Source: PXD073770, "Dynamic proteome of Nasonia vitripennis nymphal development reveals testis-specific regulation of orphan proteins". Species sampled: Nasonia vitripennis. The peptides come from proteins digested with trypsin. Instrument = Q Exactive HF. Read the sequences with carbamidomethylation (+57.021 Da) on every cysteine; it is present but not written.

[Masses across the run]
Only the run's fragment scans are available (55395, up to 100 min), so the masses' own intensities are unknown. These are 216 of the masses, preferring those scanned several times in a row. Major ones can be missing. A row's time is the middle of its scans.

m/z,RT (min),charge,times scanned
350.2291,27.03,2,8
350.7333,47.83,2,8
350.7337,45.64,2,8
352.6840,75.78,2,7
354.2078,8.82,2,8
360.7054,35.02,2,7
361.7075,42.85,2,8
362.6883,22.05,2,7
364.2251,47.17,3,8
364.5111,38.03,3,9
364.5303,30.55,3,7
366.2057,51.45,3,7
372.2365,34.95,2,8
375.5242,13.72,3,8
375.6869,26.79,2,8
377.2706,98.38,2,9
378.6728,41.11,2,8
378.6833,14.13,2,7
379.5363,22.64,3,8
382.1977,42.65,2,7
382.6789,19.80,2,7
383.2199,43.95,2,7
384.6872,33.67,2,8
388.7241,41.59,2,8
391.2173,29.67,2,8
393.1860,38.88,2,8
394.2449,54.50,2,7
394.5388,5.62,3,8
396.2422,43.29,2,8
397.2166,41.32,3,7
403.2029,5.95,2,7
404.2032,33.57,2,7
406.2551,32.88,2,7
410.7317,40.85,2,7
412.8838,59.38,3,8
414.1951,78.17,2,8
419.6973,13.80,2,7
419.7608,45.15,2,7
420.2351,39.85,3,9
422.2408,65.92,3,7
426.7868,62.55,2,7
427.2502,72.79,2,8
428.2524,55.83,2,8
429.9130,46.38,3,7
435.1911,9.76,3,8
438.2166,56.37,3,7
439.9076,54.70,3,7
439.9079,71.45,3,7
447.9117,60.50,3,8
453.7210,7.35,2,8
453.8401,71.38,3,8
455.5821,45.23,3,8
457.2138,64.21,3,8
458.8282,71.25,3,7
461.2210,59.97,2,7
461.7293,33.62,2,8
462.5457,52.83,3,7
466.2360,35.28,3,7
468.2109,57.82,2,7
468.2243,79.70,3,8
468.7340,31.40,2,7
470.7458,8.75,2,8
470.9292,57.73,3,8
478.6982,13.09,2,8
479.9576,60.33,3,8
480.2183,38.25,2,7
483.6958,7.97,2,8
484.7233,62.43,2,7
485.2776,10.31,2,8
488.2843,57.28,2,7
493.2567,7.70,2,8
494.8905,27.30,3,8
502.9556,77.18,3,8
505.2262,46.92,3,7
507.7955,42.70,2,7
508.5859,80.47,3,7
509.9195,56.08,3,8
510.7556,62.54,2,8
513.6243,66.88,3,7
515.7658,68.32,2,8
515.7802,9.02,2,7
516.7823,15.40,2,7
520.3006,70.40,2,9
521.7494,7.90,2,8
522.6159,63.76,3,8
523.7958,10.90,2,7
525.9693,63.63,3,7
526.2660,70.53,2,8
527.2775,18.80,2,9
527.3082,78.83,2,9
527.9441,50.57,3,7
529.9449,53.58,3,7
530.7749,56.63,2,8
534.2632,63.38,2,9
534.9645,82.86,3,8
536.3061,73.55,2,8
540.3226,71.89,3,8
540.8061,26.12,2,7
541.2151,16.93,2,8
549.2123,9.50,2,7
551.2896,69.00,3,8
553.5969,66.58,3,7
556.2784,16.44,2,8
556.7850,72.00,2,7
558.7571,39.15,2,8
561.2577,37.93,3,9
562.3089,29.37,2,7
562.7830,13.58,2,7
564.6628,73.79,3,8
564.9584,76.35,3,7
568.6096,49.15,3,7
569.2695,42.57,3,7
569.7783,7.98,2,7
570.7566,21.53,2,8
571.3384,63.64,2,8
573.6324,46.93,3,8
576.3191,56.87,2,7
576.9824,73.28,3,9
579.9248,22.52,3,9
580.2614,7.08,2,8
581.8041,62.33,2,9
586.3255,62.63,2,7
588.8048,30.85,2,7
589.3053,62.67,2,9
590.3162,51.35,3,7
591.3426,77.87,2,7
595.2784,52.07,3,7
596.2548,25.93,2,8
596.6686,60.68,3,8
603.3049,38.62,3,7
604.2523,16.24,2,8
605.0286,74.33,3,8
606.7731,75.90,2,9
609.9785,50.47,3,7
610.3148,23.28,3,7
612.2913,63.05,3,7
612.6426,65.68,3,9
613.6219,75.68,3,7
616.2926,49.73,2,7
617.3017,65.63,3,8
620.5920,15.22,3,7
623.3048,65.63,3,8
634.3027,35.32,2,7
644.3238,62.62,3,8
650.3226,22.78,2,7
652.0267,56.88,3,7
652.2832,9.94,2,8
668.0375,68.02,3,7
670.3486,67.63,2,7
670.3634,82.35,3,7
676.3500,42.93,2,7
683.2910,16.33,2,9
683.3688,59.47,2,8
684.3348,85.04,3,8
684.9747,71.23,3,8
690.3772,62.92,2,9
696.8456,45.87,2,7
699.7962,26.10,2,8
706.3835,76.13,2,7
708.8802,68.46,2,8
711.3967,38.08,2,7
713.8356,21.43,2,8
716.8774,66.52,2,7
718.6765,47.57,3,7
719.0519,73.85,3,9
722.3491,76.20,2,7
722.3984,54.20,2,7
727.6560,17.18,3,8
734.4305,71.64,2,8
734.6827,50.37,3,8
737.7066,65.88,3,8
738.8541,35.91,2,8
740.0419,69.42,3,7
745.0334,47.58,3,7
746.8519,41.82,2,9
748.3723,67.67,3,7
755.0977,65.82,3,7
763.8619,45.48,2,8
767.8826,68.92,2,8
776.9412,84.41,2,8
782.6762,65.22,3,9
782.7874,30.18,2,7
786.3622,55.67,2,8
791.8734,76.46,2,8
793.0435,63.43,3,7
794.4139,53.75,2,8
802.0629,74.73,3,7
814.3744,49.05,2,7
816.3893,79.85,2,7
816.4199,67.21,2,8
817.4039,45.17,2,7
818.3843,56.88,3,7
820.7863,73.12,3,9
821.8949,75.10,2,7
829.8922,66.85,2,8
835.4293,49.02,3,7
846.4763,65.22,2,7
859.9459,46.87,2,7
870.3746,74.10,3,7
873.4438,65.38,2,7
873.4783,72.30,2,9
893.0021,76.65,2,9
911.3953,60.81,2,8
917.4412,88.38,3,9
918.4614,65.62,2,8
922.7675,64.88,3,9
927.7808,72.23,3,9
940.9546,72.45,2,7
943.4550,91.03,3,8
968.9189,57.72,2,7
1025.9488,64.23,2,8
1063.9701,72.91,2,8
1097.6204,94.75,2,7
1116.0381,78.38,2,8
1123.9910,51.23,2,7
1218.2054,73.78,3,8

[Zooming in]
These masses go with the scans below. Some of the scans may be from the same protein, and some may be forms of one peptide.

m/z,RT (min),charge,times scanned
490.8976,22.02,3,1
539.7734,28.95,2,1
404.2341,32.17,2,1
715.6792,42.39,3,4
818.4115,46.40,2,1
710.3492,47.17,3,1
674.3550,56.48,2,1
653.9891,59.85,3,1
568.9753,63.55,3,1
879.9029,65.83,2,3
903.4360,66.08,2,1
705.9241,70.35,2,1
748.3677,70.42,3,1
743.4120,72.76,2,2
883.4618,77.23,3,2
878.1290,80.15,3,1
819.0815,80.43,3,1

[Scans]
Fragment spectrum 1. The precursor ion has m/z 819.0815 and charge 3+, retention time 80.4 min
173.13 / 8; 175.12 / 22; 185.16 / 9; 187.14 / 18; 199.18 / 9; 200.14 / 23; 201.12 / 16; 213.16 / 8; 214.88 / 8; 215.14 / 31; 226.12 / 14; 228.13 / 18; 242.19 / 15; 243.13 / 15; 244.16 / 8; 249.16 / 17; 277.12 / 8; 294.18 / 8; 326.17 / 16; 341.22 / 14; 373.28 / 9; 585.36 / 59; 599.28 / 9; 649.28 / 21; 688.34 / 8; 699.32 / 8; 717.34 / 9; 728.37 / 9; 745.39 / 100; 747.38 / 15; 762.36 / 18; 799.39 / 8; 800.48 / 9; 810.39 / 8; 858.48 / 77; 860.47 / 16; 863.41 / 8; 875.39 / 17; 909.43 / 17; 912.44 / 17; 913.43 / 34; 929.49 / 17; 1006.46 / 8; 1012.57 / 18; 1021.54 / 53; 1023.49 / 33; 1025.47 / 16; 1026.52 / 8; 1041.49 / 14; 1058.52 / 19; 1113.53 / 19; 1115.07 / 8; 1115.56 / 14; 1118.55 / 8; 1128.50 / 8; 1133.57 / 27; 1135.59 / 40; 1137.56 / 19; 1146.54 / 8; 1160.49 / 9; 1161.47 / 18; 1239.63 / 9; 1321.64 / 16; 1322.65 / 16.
Candidates: unidentified
Some peaks fit a peptide that may have been co-isolated: IKGPQYLEGM[Oxidation]WNYICPDLLK, 3+, precursor 818.75. Ions: b(2) 242.19; y(3) 373.28; y(5) 585.36; y(6) 745.39; y(7) 858.48; y(8) 1021.54; b(10) 1133.57; y(9) 1135.59

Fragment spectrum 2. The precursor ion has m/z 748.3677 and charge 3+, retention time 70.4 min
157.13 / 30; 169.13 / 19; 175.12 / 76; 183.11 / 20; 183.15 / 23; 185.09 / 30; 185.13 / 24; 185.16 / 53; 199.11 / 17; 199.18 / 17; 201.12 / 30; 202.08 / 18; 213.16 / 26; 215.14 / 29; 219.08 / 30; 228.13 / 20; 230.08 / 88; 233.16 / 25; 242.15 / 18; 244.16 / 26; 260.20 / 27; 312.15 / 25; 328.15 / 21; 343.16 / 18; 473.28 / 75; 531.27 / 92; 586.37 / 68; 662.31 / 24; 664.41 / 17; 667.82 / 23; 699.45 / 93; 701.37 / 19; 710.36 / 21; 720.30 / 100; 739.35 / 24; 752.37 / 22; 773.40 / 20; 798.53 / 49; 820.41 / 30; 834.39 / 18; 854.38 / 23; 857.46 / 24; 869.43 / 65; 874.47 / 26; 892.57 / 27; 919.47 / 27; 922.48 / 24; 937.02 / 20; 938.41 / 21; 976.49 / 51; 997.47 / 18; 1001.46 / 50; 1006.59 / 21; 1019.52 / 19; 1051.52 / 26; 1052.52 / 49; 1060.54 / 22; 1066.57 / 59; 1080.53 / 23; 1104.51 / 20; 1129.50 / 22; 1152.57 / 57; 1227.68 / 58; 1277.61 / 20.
Candidates: no reliable match

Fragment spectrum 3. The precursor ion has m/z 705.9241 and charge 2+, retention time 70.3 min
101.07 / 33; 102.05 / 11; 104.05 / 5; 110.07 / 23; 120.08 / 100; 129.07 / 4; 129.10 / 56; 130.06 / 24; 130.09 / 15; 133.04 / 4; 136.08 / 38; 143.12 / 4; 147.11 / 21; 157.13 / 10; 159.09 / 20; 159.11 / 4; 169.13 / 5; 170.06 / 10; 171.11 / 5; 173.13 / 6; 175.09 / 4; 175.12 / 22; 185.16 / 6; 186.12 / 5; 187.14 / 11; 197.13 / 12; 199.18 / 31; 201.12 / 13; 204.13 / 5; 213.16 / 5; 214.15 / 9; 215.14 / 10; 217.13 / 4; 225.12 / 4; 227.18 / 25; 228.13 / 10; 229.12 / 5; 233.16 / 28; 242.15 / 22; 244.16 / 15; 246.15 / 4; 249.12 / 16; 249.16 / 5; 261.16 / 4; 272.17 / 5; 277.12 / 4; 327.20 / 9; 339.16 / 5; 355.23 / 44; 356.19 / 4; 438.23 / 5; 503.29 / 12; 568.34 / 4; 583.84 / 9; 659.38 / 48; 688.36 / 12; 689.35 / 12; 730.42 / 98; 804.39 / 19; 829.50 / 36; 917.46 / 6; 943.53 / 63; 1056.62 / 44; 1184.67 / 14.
Candidates:
  ILQLNVAGVTGVAR, probability 0.99
Assignments: imm Q 101.07; int. AG 129.07; int. VA-28 143.12; int. VA 171.11; int. VT-28 173.13; y(1) 175.12; a(2) 199.18; int. VT 201.12; int. LQ-28 214.15; b(2) 227.18; int. LN 228.13; int. LQ 242.15; y(2) 246.15; int. LNV 327.20; b(3) 355.23; int. QLN 356.19; y(5) 503.29; y(12)-18(2+) 583.84; y(7) 659.38; y(8) 730.42; y(9) 829.50; y(10) 943.53; y(11) 1056.62; y(12) 1184.67

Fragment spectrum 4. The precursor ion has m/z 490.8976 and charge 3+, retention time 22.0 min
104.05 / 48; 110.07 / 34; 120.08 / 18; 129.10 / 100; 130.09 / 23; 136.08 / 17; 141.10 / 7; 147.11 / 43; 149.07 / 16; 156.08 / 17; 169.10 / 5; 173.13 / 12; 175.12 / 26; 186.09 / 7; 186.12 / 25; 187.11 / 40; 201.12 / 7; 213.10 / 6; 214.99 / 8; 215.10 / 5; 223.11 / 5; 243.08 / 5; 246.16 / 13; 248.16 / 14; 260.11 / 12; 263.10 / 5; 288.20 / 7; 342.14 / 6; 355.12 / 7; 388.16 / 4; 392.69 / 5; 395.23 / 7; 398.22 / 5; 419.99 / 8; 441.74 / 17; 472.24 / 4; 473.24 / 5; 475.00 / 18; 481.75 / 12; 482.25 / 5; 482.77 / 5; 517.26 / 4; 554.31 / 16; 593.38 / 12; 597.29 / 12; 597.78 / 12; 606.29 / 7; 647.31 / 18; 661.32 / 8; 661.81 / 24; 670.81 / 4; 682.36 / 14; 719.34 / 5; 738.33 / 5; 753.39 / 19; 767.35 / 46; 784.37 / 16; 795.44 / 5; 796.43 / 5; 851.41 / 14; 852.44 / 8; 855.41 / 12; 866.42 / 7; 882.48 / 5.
Candidates:
  MQENLAHHDFTK, probability 0.99
Assignments: imm M 104.05; imm H 110.07; imm F 120.08; y(1)-18 129.10; y(1)-17 130.09; y(1) 147.11; b(2)-17 243.08; y(2) 248.16; b(2) 260.11; int. DF 263.10; y(6)(2+) 392.69; y(3) 395.23; y(10)-18(2+) 597.29; y(10)-17(2+) 597.78; y(10)(2+) 606.29; y(5) 647.31; y(11)-18(2+) 661.32; y(11)-17(2+) 661.81; y(6) 784.37; y(7) 855.41

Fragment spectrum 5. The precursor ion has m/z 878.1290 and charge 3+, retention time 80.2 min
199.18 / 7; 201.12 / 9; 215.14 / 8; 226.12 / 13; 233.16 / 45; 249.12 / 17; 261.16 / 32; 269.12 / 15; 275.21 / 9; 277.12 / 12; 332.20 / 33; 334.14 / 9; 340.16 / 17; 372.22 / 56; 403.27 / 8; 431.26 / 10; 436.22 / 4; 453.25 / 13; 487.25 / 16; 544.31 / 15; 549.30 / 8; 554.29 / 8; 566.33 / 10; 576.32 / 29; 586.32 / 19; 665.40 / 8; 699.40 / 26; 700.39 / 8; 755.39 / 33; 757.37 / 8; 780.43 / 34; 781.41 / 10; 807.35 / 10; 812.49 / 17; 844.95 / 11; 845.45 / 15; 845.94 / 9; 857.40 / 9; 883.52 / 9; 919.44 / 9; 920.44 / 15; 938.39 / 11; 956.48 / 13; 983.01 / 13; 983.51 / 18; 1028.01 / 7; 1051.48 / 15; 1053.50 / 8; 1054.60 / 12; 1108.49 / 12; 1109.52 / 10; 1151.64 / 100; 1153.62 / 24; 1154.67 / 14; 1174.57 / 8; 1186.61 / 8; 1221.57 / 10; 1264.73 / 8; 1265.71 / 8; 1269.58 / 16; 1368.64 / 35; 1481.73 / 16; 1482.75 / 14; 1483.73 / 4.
Candidates:
  FIAVMYDDKEGVIPGNALIVDPQK, probability 0.99
Assignments: int. PQ 226.12; a(2) 233.16; b(2) 261.16; int. PGN 269.12; b(3) 332.20; int. PGNA 340.16; y(3) 372.22; a(4) 403.27; b(4) 431.26; int. PGNAL 453.25; y(4) 487.25; int. PGNALI 566.33; y(11)(2+) 576.32; y(5) 586.32; y(6) 699.40; y(7) 812.49; y(8) 883.52; y(11) 1151.64; y(22)(2+) 1186.61; y(12) 1264.73; b(11) 1269.58; b(12) 1368.64; b(13) 1481.73

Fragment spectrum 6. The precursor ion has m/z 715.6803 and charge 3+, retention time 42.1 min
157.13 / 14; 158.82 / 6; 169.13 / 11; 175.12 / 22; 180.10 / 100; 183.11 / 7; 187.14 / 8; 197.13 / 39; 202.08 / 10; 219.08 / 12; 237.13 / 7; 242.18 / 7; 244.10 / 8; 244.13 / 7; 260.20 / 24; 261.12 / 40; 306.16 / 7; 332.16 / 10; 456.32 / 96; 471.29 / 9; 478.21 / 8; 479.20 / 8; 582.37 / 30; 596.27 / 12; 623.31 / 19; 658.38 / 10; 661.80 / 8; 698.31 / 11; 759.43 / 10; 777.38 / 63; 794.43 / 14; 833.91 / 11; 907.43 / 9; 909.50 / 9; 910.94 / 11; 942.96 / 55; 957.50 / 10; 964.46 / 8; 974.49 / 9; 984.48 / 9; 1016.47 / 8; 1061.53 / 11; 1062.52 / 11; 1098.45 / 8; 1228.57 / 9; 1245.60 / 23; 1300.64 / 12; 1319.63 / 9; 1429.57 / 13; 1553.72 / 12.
Candidates:
  LM[Oxidation]AM[Oxidation]IPHEESNTTSDPVIK, probability 0.99
Assignments: b(2)-64 197.13; int. SN 202.08; int. M[Oxidation]A 219.08; y(2)-18 242.18; y(2) 260.20; b(2) 261.12; b(3) 332.16; y(4) 456.32; b(8)(2+) 478.21; b(4) 479.20; y(6) 658.38; y(7) 759.43; y(14)(2+) 777.38; y(15)(2+) 833.91; y(16)(2+) 907.43; y(17)(2+) 942.96; y(9)-17 957.50; y(18)(2+) 1016.47; y(10) 1061.53; y(12) 1319.63; y(14) 1553.72

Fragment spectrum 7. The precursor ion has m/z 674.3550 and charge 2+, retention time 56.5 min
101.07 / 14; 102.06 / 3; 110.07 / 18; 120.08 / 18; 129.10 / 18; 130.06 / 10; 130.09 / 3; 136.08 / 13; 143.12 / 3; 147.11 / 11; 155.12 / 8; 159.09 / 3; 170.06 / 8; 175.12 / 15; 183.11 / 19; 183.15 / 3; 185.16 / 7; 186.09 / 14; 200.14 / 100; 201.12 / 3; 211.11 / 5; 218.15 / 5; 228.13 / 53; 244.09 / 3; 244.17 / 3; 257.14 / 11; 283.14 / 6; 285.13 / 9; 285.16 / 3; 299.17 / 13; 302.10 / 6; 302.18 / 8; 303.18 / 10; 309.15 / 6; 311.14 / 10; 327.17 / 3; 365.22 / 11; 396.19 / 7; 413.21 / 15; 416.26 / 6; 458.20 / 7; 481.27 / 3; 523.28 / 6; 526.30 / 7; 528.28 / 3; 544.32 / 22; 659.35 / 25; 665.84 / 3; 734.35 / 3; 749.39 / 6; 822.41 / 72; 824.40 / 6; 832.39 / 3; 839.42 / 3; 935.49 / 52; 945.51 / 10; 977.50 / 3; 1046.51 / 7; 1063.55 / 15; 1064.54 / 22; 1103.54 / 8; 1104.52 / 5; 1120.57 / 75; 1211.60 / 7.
Candidates:
  NLGQIYDQIQR, probability 0.99
Assignments: imm Q 101.07; imm Y 136.08; y(1) 175.12; int. GQ 186.09; a(2) 200.14; b(2)-17 211.11; b(2) 228.13; int. DQ 244.09; int. LGQ 299.17; y(2) 303.18; b(4)-17 396.19; b(4) 413.21; y(3) 416.26; y(8)-18(2+) 523.28; b(5) 526.30; y(4) 544.32; y(5) 659.35; p-17(2+) 665.84; y(6) 822.41; y(7) 935.49; y(8) 1063.55; y(9)-17 1103.54; y(9) 1120.57

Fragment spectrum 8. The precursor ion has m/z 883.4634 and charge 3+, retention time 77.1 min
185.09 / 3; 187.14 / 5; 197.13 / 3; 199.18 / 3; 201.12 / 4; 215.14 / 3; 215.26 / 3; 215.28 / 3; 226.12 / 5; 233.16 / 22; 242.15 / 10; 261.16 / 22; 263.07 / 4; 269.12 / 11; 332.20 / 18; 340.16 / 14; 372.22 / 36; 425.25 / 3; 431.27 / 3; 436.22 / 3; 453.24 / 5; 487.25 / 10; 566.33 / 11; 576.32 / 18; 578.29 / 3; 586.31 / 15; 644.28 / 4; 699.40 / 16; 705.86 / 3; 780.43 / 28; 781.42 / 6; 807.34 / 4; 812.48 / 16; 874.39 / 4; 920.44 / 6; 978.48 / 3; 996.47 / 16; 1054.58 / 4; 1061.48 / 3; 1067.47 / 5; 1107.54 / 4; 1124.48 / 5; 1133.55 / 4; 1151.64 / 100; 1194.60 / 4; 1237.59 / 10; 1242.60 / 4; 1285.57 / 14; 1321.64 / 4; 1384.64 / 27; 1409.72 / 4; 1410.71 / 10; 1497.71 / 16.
Against scan 5, this peptide measures about 16.00 Da heavier. The peaks in common include scan 5's b(4), y(3), y(4), y(5), y(6), y(7), y(11) and y(11)(2+). Moved by the same mass, divided by the ion's charge: scan 5's b(11) to 1285.57, b(12) to 1384.64, b(13) to 1497.71, y(22)(2+) to 1194.60.
Candidates:
  FIAVM[Oxidation]YDDKEGVIPGNALIVDPQK, probability 0.99
Assignments: int. PQ 226.12; a(2) 233.16; b(2) 261.16; int. PGN 269.12; b(3) 332.20; int. PGNA 340.16; y(3) 372.22; b(4) 431.27; int. PGNAL 453.24; y(4) 487.25; int. PGNALI 566.33; y(11)(2+) 576.32; b(5) 578.29; y(5) 586.31; y(6) 699.40; y(7) 812.48; y(10) 1054.58; y(11) 1151.64; y(22)(2+) 1194.60; b(23)-18(2+) 1242.60; b(11) 1285.57; b(12) 1384.64; b(13) 1497.71

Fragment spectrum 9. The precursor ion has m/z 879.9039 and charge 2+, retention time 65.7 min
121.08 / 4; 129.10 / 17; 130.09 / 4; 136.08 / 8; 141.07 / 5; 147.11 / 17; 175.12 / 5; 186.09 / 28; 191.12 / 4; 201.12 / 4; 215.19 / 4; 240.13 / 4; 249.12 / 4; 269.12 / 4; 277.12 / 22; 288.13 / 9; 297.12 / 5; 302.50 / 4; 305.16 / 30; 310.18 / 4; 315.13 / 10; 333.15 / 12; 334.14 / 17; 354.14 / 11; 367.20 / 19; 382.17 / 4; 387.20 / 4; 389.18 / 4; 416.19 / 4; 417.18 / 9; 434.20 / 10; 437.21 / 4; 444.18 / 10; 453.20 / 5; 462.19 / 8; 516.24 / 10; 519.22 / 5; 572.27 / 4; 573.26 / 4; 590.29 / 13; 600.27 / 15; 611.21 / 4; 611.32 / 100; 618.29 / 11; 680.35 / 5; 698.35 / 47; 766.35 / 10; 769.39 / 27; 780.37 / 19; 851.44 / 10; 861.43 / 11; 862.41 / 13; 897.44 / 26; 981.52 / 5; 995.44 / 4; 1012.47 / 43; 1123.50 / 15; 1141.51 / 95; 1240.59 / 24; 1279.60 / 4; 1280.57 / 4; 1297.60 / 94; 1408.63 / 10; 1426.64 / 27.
Candidates:
  GGAFEGVEDQASPFGYK, probability 0.99
Assignments: y(1)-18 129.10; y(1)-17 130.09; imm Y 136.08; y(1) 147.11; b(3) 186.09; int. FE-28 249.12; int. FE 277.12; a(4) 305.16; y(2) 310.18; int. DQA 315.13; b(4) 333.15; int. FEG 334.14; y(3) 367.20; int. SPFG 389.18; a(5) 434.20; b(5)-18 444.18; b(5) 462.19; b(6) 519.22; a(7) 590.29; b(7)-18 600.27; y(5) 611.32; b(7) 618.29; y(6)-18 680.35; y(6) 698.35; y(7) 769.39; y(8) 897.44; y(9)-17 995.44; y(9) 1012.47; y(10)-18 1123.50; y(10) 1141.51; y(11) 1240.59; y(12)-18 1279.60; y(12)-17 1280.57; y(12) 1297.60; y(13)-18 1408.63; y(13) 1426.64

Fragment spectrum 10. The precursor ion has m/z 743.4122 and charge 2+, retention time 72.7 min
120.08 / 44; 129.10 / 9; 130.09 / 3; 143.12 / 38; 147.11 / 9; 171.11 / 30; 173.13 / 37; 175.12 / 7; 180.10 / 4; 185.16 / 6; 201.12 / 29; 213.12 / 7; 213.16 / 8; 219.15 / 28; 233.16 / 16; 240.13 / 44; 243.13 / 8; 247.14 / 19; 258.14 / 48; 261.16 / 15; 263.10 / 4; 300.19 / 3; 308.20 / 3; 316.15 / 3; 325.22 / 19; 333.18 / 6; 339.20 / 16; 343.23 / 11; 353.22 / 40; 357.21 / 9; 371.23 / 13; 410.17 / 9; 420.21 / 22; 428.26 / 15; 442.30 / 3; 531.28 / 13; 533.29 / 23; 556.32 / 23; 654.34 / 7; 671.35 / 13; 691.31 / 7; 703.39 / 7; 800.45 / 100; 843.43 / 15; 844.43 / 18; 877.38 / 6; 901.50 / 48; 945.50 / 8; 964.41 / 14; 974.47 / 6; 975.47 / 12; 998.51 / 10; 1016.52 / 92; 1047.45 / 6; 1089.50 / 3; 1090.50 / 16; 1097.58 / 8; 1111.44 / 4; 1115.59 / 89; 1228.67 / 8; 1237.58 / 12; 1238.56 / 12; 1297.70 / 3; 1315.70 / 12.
Candidates:
  GISIVDTPGILSGEK, probability 0.99
Assignments: y(1)-18 129.10; y(1)-17 130.09; a(2) 143.12; y(1) 147.11; b(2) 171.11; int. IS-28 173.13; int. IV-28 185.16; int. IS 201.12; int. IV 213.16; b(3)-18 240.13; b(3) 258.14; int. SIV 300.19; y(3)-17 316.15; y(3) 333.18; a(4) 343.23; b(4)-18 353.22; b(4) 371.23; y(4) 420.21; y(5) 533.29; y(7) 703.39; y(8) 800.45; y(9) 901.50; y(10)-18 998.51; y(10) 1016.52; y(11)-18 1097.58; y(11) 1115.59; y(12) 1228.67; y(13)-18 1297.70; y(13) 1315.70
Probably mixed in: VFFDMTADGAPVGR, 2+, precursor 741.86. Ions: y(1) 175.12; b(2) 247.14; y(4) 428.26; y(6) 556.32; y(7) 671.35; y(9) 843.43; y(10) 974.47; y(11) 1089.50

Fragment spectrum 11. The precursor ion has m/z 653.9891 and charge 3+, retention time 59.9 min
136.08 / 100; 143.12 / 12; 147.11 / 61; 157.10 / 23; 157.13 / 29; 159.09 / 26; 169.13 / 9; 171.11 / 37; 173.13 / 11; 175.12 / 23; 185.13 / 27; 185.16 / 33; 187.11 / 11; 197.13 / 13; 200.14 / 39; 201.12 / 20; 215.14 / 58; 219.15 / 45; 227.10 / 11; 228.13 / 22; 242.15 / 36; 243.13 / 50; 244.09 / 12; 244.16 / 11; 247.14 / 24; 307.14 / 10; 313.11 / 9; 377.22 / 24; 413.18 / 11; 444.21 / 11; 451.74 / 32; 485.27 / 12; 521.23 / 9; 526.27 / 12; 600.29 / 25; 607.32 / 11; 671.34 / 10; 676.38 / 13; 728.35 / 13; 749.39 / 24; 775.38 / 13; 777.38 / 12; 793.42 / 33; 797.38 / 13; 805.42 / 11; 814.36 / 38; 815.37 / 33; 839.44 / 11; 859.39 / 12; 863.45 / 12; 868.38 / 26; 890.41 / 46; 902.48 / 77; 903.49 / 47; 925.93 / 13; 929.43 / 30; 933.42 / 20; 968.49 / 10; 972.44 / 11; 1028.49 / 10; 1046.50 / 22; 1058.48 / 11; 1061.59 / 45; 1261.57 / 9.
Candidates:
  KGEGIDAGSNEPEWIVMK, probability 0.99
Assignments: y(1) 147.11; imm W 159.09; int. GEG 244.09; y(3) 377.22; int. PEW 413.18; y(7)(2+) 451.74; b(5) 485.27; b(11)-17(2+) 521.23; int. PEWI 526.27; b(6) 600.29; b(7) 671.34; y(5) 676.38; b(8) 728.35; b(9)-18 797.38; y(6) 805.42; y(7) 902.48; b(10) 929.43; b(11) 1058.48

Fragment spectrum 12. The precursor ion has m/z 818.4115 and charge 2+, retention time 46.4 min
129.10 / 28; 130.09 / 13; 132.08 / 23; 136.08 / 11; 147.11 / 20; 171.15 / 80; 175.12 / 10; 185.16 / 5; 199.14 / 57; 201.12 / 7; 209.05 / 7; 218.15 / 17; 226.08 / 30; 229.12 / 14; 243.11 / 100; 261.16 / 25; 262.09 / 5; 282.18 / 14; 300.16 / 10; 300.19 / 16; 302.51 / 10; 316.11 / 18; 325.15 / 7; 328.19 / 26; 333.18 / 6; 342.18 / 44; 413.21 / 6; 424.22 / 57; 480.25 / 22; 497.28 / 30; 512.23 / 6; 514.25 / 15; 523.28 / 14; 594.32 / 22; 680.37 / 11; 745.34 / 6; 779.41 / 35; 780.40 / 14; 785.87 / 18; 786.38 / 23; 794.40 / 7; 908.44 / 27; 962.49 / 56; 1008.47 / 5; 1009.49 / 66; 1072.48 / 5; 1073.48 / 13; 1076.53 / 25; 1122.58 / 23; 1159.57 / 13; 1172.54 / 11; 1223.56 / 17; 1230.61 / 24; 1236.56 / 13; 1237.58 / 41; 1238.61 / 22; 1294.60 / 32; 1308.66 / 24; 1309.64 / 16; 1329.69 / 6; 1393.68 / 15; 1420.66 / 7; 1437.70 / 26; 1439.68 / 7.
Candidates:
  VVEADLTEGQAVYNK, probability 0.99
Assignments: y(1)-18 129.10; y(1)-17 130.09; imm Y 136.08; y(1) 147.11; a(2) 171.15; b(2) 199.14; int. VE-28 201.12; int. VE 229.12; y(2) 261.16; int. VEA 300.16; a(3) 300.19; int. EAD 316.11; b(3) 328.19; y(3) 424.22; b(5) 514.25; y(4) 523.28; y(5) 594.32; y(7) 779.41; y(8) 908.44; y(9) 1009.49; y(10) 1122.58; y(11) 1237.58; y(12) 1308.66; y(13)-17 1420.66; y(13) 1437.70
Probably mixed in: NQVAM[Oxidation]NPANTVFDAK, 2+, precursor 818.39. Ions: y(2) 218.15; b(2) 243.11; y(3) 333.18; b(3) 342.18; b(4) 413.21; y(4) 480.25; y(7) 794.40; y(9) 962.49; y(10) 1076.53; y(11) 1223.56; y(12) 1294.60; y(13) 1393.68

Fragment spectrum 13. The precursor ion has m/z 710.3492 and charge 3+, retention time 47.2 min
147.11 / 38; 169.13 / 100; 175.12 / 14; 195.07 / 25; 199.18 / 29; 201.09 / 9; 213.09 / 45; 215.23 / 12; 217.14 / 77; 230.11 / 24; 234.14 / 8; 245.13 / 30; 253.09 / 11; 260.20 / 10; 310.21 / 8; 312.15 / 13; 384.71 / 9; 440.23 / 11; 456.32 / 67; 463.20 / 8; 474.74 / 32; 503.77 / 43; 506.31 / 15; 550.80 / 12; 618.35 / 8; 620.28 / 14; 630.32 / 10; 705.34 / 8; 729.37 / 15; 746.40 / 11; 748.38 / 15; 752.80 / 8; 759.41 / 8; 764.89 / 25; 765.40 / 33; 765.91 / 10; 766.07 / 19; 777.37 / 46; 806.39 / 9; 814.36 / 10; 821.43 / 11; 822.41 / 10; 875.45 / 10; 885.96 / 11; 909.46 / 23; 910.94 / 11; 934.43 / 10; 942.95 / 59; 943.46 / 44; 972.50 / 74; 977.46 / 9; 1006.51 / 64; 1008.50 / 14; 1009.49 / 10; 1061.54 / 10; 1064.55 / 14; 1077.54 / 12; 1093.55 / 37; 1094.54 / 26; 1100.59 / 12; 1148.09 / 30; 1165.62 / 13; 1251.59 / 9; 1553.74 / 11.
Compared with scan 6, this peptide measures about 15.99 Da lighter. Recurring here: scan 6's y(2), y(4), y(7), y(10), y(14), y(14)(2+) and y(17)(2+). Shifted by that mass: that scan's b(2) to 245.13, b(4) to 463.20.
Candidates:
  LMAM[Oxidation]IPHEESNTTSDPVIK, probability 0.90
Assignments: y(1) 147.11; a(2) 217.14; b(2) 245.13; y(2) 260.20; int. PVI 310.21; int. DPV 312.15; y(4) 456.32; b(4) 463.20; y(7) 759.41; y(14)(2+) 777.37; y(17)-64(2+) 910.94; y(17)-17(2+) 934.43; y(17)(2+) 942.95; y(10) 1061.54; y(14) 1553.74
Probably mixed in: LGHVVMGGQSASPYQQLTEK, 3+, precursor 710.69. Ions: b(5) 506.31; y(6) 746.40; y(7) 909.46; y(8) 1006.51; y(9) 1093.55

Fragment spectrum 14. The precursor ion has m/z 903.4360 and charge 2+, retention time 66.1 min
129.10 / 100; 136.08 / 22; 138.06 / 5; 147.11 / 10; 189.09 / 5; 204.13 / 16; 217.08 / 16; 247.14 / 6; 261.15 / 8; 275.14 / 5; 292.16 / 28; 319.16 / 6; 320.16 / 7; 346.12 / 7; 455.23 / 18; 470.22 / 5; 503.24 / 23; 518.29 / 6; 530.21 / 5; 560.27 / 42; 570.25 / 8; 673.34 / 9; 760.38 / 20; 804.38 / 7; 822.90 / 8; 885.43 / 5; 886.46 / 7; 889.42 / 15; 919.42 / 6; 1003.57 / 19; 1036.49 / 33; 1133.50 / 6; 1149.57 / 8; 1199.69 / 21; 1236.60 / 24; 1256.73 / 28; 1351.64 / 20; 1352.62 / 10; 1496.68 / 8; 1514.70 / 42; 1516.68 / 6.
Candidates:
  YKYDSLFESLGPSDGK, probability 0.99
Assignments: y(1)-18 129.10; imm Y 136.08; y(1) 147.11; y(2) 204.13; b(2)-17 275.14; b(2) 292.16; y(3) 319.16; b(3) 455.23; y(5) 503.24; y(6) 560.27; b(4) 570.25; y(7) 673.34; y(8) 760.38; y(9) 889.42; y(10) 1036.49; b(9) 1133.50; y(11) 1149.57; y(12) 1236.60; y(13) 1351.64; y(14)-18 1496.68; y(14) 1514.70
Probably mixed in: SEETTGPVTSLALSAVNK, 2+, precursor 902.47. Ions: b(2) 217.08; y(2) 261.15; b(3) 346.12; y(5) 518.29; y(10) 1003.57; y(12) 1199.69

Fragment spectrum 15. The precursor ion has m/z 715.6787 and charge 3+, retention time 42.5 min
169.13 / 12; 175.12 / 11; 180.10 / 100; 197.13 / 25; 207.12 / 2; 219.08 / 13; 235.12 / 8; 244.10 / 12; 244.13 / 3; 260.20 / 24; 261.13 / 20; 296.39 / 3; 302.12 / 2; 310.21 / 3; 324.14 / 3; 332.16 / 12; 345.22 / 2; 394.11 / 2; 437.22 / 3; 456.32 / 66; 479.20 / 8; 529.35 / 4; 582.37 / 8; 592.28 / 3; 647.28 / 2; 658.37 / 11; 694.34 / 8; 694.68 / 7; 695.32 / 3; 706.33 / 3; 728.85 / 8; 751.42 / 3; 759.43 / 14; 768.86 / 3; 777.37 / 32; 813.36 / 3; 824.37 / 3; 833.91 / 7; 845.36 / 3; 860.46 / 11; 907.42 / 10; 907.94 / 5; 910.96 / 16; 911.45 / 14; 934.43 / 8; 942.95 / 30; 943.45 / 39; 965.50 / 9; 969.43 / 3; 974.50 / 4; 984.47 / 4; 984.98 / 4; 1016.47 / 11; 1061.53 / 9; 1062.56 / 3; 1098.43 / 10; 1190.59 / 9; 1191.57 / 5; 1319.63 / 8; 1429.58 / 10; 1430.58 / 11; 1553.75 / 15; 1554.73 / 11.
The same precursor as scan 6 and at about the same time. The peaks in common include that scan's y(10), y(12), y(14), y(14)(2+), y(15)(2+), y(16)(2+), y(17)(2+) and y(18)(2+).
Candidates:
  LM[Oxidation]AM[Oxidation]IPHEESNTTSDPVIK, probability 0.99
Assignments: b(2)-64 197.13; int. PH-28 207.12; int. M[Oxidation]A 219.08; int. PH 235.12; y(2) 260.20; b(2) 261.13; int. PVI 310.21; b(3) 332.16; y(4) 456.32; b(4) 479.20; b(5) 592.28; y(6) 658.37; y(13)(2+) 728.85; y(7) 759.43; y(14)-17(2+) 768.86; y(14)(2+) 777.37; y(15)(2+) 833.91; b(15)(2+) 845.36; y(8) 860.46; y(16)(2+) 907.42; y(17)-64(2+) 910.96; y(17)(2+) 942.95; y(17)(2+)+i 943.45; y(18)-64(2+) 984.47; y(18)(2+) 1016.47; y(10) 1061.53; y(11) 1190.59; y(12) 1319.63; y(14) 1553.75

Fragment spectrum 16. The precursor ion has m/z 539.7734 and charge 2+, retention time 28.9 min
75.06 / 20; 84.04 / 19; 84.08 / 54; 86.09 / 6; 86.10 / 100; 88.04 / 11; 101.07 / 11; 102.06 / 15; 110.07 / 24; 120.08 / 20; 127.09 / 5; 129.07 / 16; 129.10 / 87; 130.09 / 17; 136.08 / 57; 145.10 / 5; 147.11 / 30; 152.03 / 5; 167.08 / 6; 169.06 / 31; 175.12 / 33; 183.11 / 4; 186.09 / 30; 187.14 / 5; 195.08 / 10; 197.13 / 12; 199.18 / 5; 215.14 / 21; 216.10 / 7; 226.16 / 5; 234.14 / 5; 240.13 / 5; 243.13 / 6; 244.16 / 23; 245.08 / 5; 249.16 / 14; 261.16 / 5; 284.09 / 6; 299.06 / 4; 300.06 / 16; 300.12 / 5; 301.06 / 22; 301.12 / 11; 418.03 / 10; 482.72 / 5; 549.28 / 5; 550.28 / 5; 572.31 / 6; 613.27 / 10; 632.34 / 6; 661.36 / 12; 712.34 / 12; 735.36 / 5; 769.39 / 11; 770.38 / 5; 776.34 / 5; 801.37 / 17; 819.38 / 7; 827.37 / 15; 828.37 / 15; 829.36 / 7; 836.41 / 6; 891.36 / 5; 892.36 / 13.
Candidates:
  EITYVNDPK, probability 0.80
  something else, probability 0.20
Assignments: imm E-18 84.04; imm K-17 84.08; imm L/I 86.10; imm D 88.04; a(1) 102.06; y(1)-18 129.10; y(1)-17 130.09; imm Y 136.08; y(1) 147.11; a(2) 215.14; y(2)-18 226.16; b(2) 243.13; y(2) 244.16; y(5) 572.31; y(6) 735.36; y(7)-17 819.38; y(7) 836.41
Probably mixed in: GQDYGM[Oxidation]FSR, 2+, precursor 538.73. Ions: y(1) 175.12; b(2) 186.09; b(3) 301.12; y(5) 613.27; y(6) 776.34; y(7) 891.36

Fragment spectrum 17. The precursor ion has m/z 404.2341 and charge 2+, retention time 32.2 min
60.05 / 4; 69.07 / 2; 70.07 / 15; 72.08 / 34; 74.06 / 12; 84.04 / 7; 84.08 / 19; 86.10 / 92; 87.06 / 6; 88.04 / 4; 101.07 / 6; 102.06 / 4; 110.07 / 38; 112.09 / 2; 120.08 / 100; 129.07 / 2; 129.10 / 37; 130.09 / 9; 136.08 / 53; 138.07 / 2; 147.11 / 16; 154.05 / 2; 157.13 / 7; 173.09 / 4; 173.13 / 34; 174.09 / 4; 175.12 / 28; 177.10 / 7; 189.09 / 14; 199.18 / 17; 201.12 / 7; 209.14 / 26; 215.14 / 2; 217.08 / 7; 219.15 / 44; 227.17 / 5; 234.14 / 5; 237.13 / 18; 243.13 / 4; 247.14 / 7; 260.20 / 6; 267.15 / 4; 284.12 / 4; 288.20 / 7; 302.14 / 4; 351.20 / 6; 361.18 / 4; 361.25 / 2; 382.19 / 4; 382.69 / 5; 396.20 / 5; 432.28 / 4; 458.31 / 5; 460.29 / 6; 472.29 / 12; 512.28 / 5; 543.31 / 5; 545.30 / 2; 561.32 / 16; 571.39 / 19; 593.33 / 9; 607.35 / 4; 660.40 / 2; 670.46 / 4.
Candidates:
  FVEATLK, probability 0.99
Assignments: imm V 72.08; imm T 74.06; imm E-18 84.04; imm K-17 84.08; imm L/I 86.10; imm E 102.06; imm F 120.08; y(1)-18 129.10; y(1)-17 130.09; y(1) 147.11; a(2) 219.15; b(2) 247.14; y(2) 260.20; int. EAT-18 284.12; int. EAT 302.14; y(3) 361.25; y(4) 432.28; y(5)-18 543.31; y(5) 561.32; y(6) 660.40

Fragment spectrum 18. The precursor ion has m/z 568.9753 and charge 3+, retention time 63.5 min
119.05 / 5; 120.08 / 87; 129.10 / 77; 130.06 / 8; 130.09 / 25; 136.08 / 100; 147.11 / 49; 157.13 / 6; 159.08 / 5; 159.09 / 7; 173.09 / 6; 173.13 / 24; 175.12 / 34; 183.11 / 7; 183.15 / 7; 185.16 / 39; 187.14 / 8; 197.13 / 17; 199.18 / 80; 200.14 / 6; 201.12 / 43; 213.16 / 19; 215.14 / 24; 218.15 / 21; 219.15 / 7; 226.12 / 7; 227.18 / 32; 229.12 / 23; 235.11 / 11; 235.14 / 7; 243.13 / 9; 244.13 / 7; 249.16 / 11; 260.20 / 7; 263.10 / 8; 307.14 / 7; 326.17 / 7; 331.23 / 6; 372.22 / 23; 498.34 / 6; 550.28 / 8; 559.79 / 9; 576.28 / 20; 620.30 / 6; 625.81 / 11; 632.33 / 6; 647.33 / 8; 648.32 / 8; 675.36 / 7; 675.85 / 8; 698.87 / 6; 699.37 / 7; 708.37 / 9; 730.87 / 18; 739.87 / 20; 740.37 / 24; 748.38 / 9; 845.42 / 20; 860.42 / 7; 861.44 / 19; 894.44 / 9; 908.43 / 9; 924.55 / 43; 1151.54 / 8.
Candidates:
  LLEVVDKM[Oxidation]LSDDIAK, probability 0.99
Assignments: y(1)-18 129.10; y(1)-17 130.09; y(1) 147.11; a(2) 199.18; y(2)-18 200.14; y(2)-17 201.12; y(2) 218.15; b(2) 227.18; y(3) 331.23; y(10)(2+) 576.28; y(11)(2+) 625.81; y(6) 648.32; y(12)(2+) 675.36; y(13)-18(2+) 730.87; y(13)(2+) 739.87; y(8) 908.43; y(10) 1151.54

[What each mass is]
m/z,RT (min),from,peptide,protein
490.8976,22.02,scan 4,MQENLAHHDFTK,Achaete scute target 1 (A0A7M7QZ20)
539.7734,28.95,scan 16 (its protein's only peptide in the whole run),EITYVNDPK (uncertain),"28S ribosomal protein S18c, mitochondrial (A0A7M7G493), if the peptide is right (rests on one peptide)"
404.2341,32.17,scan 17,FVEATLK,Ketoreductase domain-containing protein (A0A7M7H4V9)
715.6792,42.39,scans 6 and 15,LM[Oxidation]AM[Oxidation]IPHEESNTTSDPVIK,Achaete scute target 1 (A0A7M7QZ20)
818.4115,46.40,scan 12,VVEADLTEGQAVYNK,Ketoreductase domain-containing protein (A0A7M7H4V9)
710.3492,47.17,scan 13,LMAM[Oxidation]IPHEESNTTSDPVIK,Achaete scute target 1 (A0A7M7QZ20)
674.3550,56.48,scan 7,NLGQIYDQIQR,Achaete scute target 1 (A0A7M7QZ20)
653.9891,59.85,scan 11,KGEGIDAGSNEPEWIVMK,Achaete scute target 1 (A0A7M7QZ20)
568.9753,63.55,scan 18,LLEVVDKM[Oxidation]LSDDIAK,Achaete scute target 1 (A0A7M7QZ20)
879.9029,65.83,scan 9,GGAFEGVEDQASPFGYK,Achaete scute target 1 (A0A7M7QZ20)
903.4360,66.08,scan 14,YKYDSLFESLGPSDGK,Achaete scute target 1 (A0A7M7QZ20)
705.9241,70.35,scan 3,ILQLNVAGVTGVAR,Ketoreductase domain-containing protein (A0A7M7H4V9)
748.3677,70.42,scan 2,unassigned,-
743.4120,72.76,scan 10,GISIVDTPGILSGEK,Achaete scute target 1 (A0A7M7QZ20)
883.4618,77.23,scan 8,FIAVM[Oxidation]YDDKEGVIPGNALIVDPQK,Achaete scute target 1 (A0A7M7QZ20)
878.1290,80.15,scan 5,FIAVMYDDKEGVIPGNALIVDPQK,Achaete scute target 1 (A0A7M7QZ20)
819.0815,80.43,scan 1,unassigned,-

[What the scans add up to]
- Scans 3, 12 and 17: 3 peptides of Ketoreductase domain-containing protein (100121752, A0A7M7H4V9). These scans cover residues 109-123, 161-174 and 259-265 of its 335 residues.
- Scans 4, 5, 6, 7, 8, 9, 10, 11, 13, 14, 15 and 18: 9 peptides of Achaete scute target 1 (A0A7M7QZ20). These scans cover residues 95-118, 146-160, 332-342, 357-368, 376-444 and 447-462 of its 538 residues.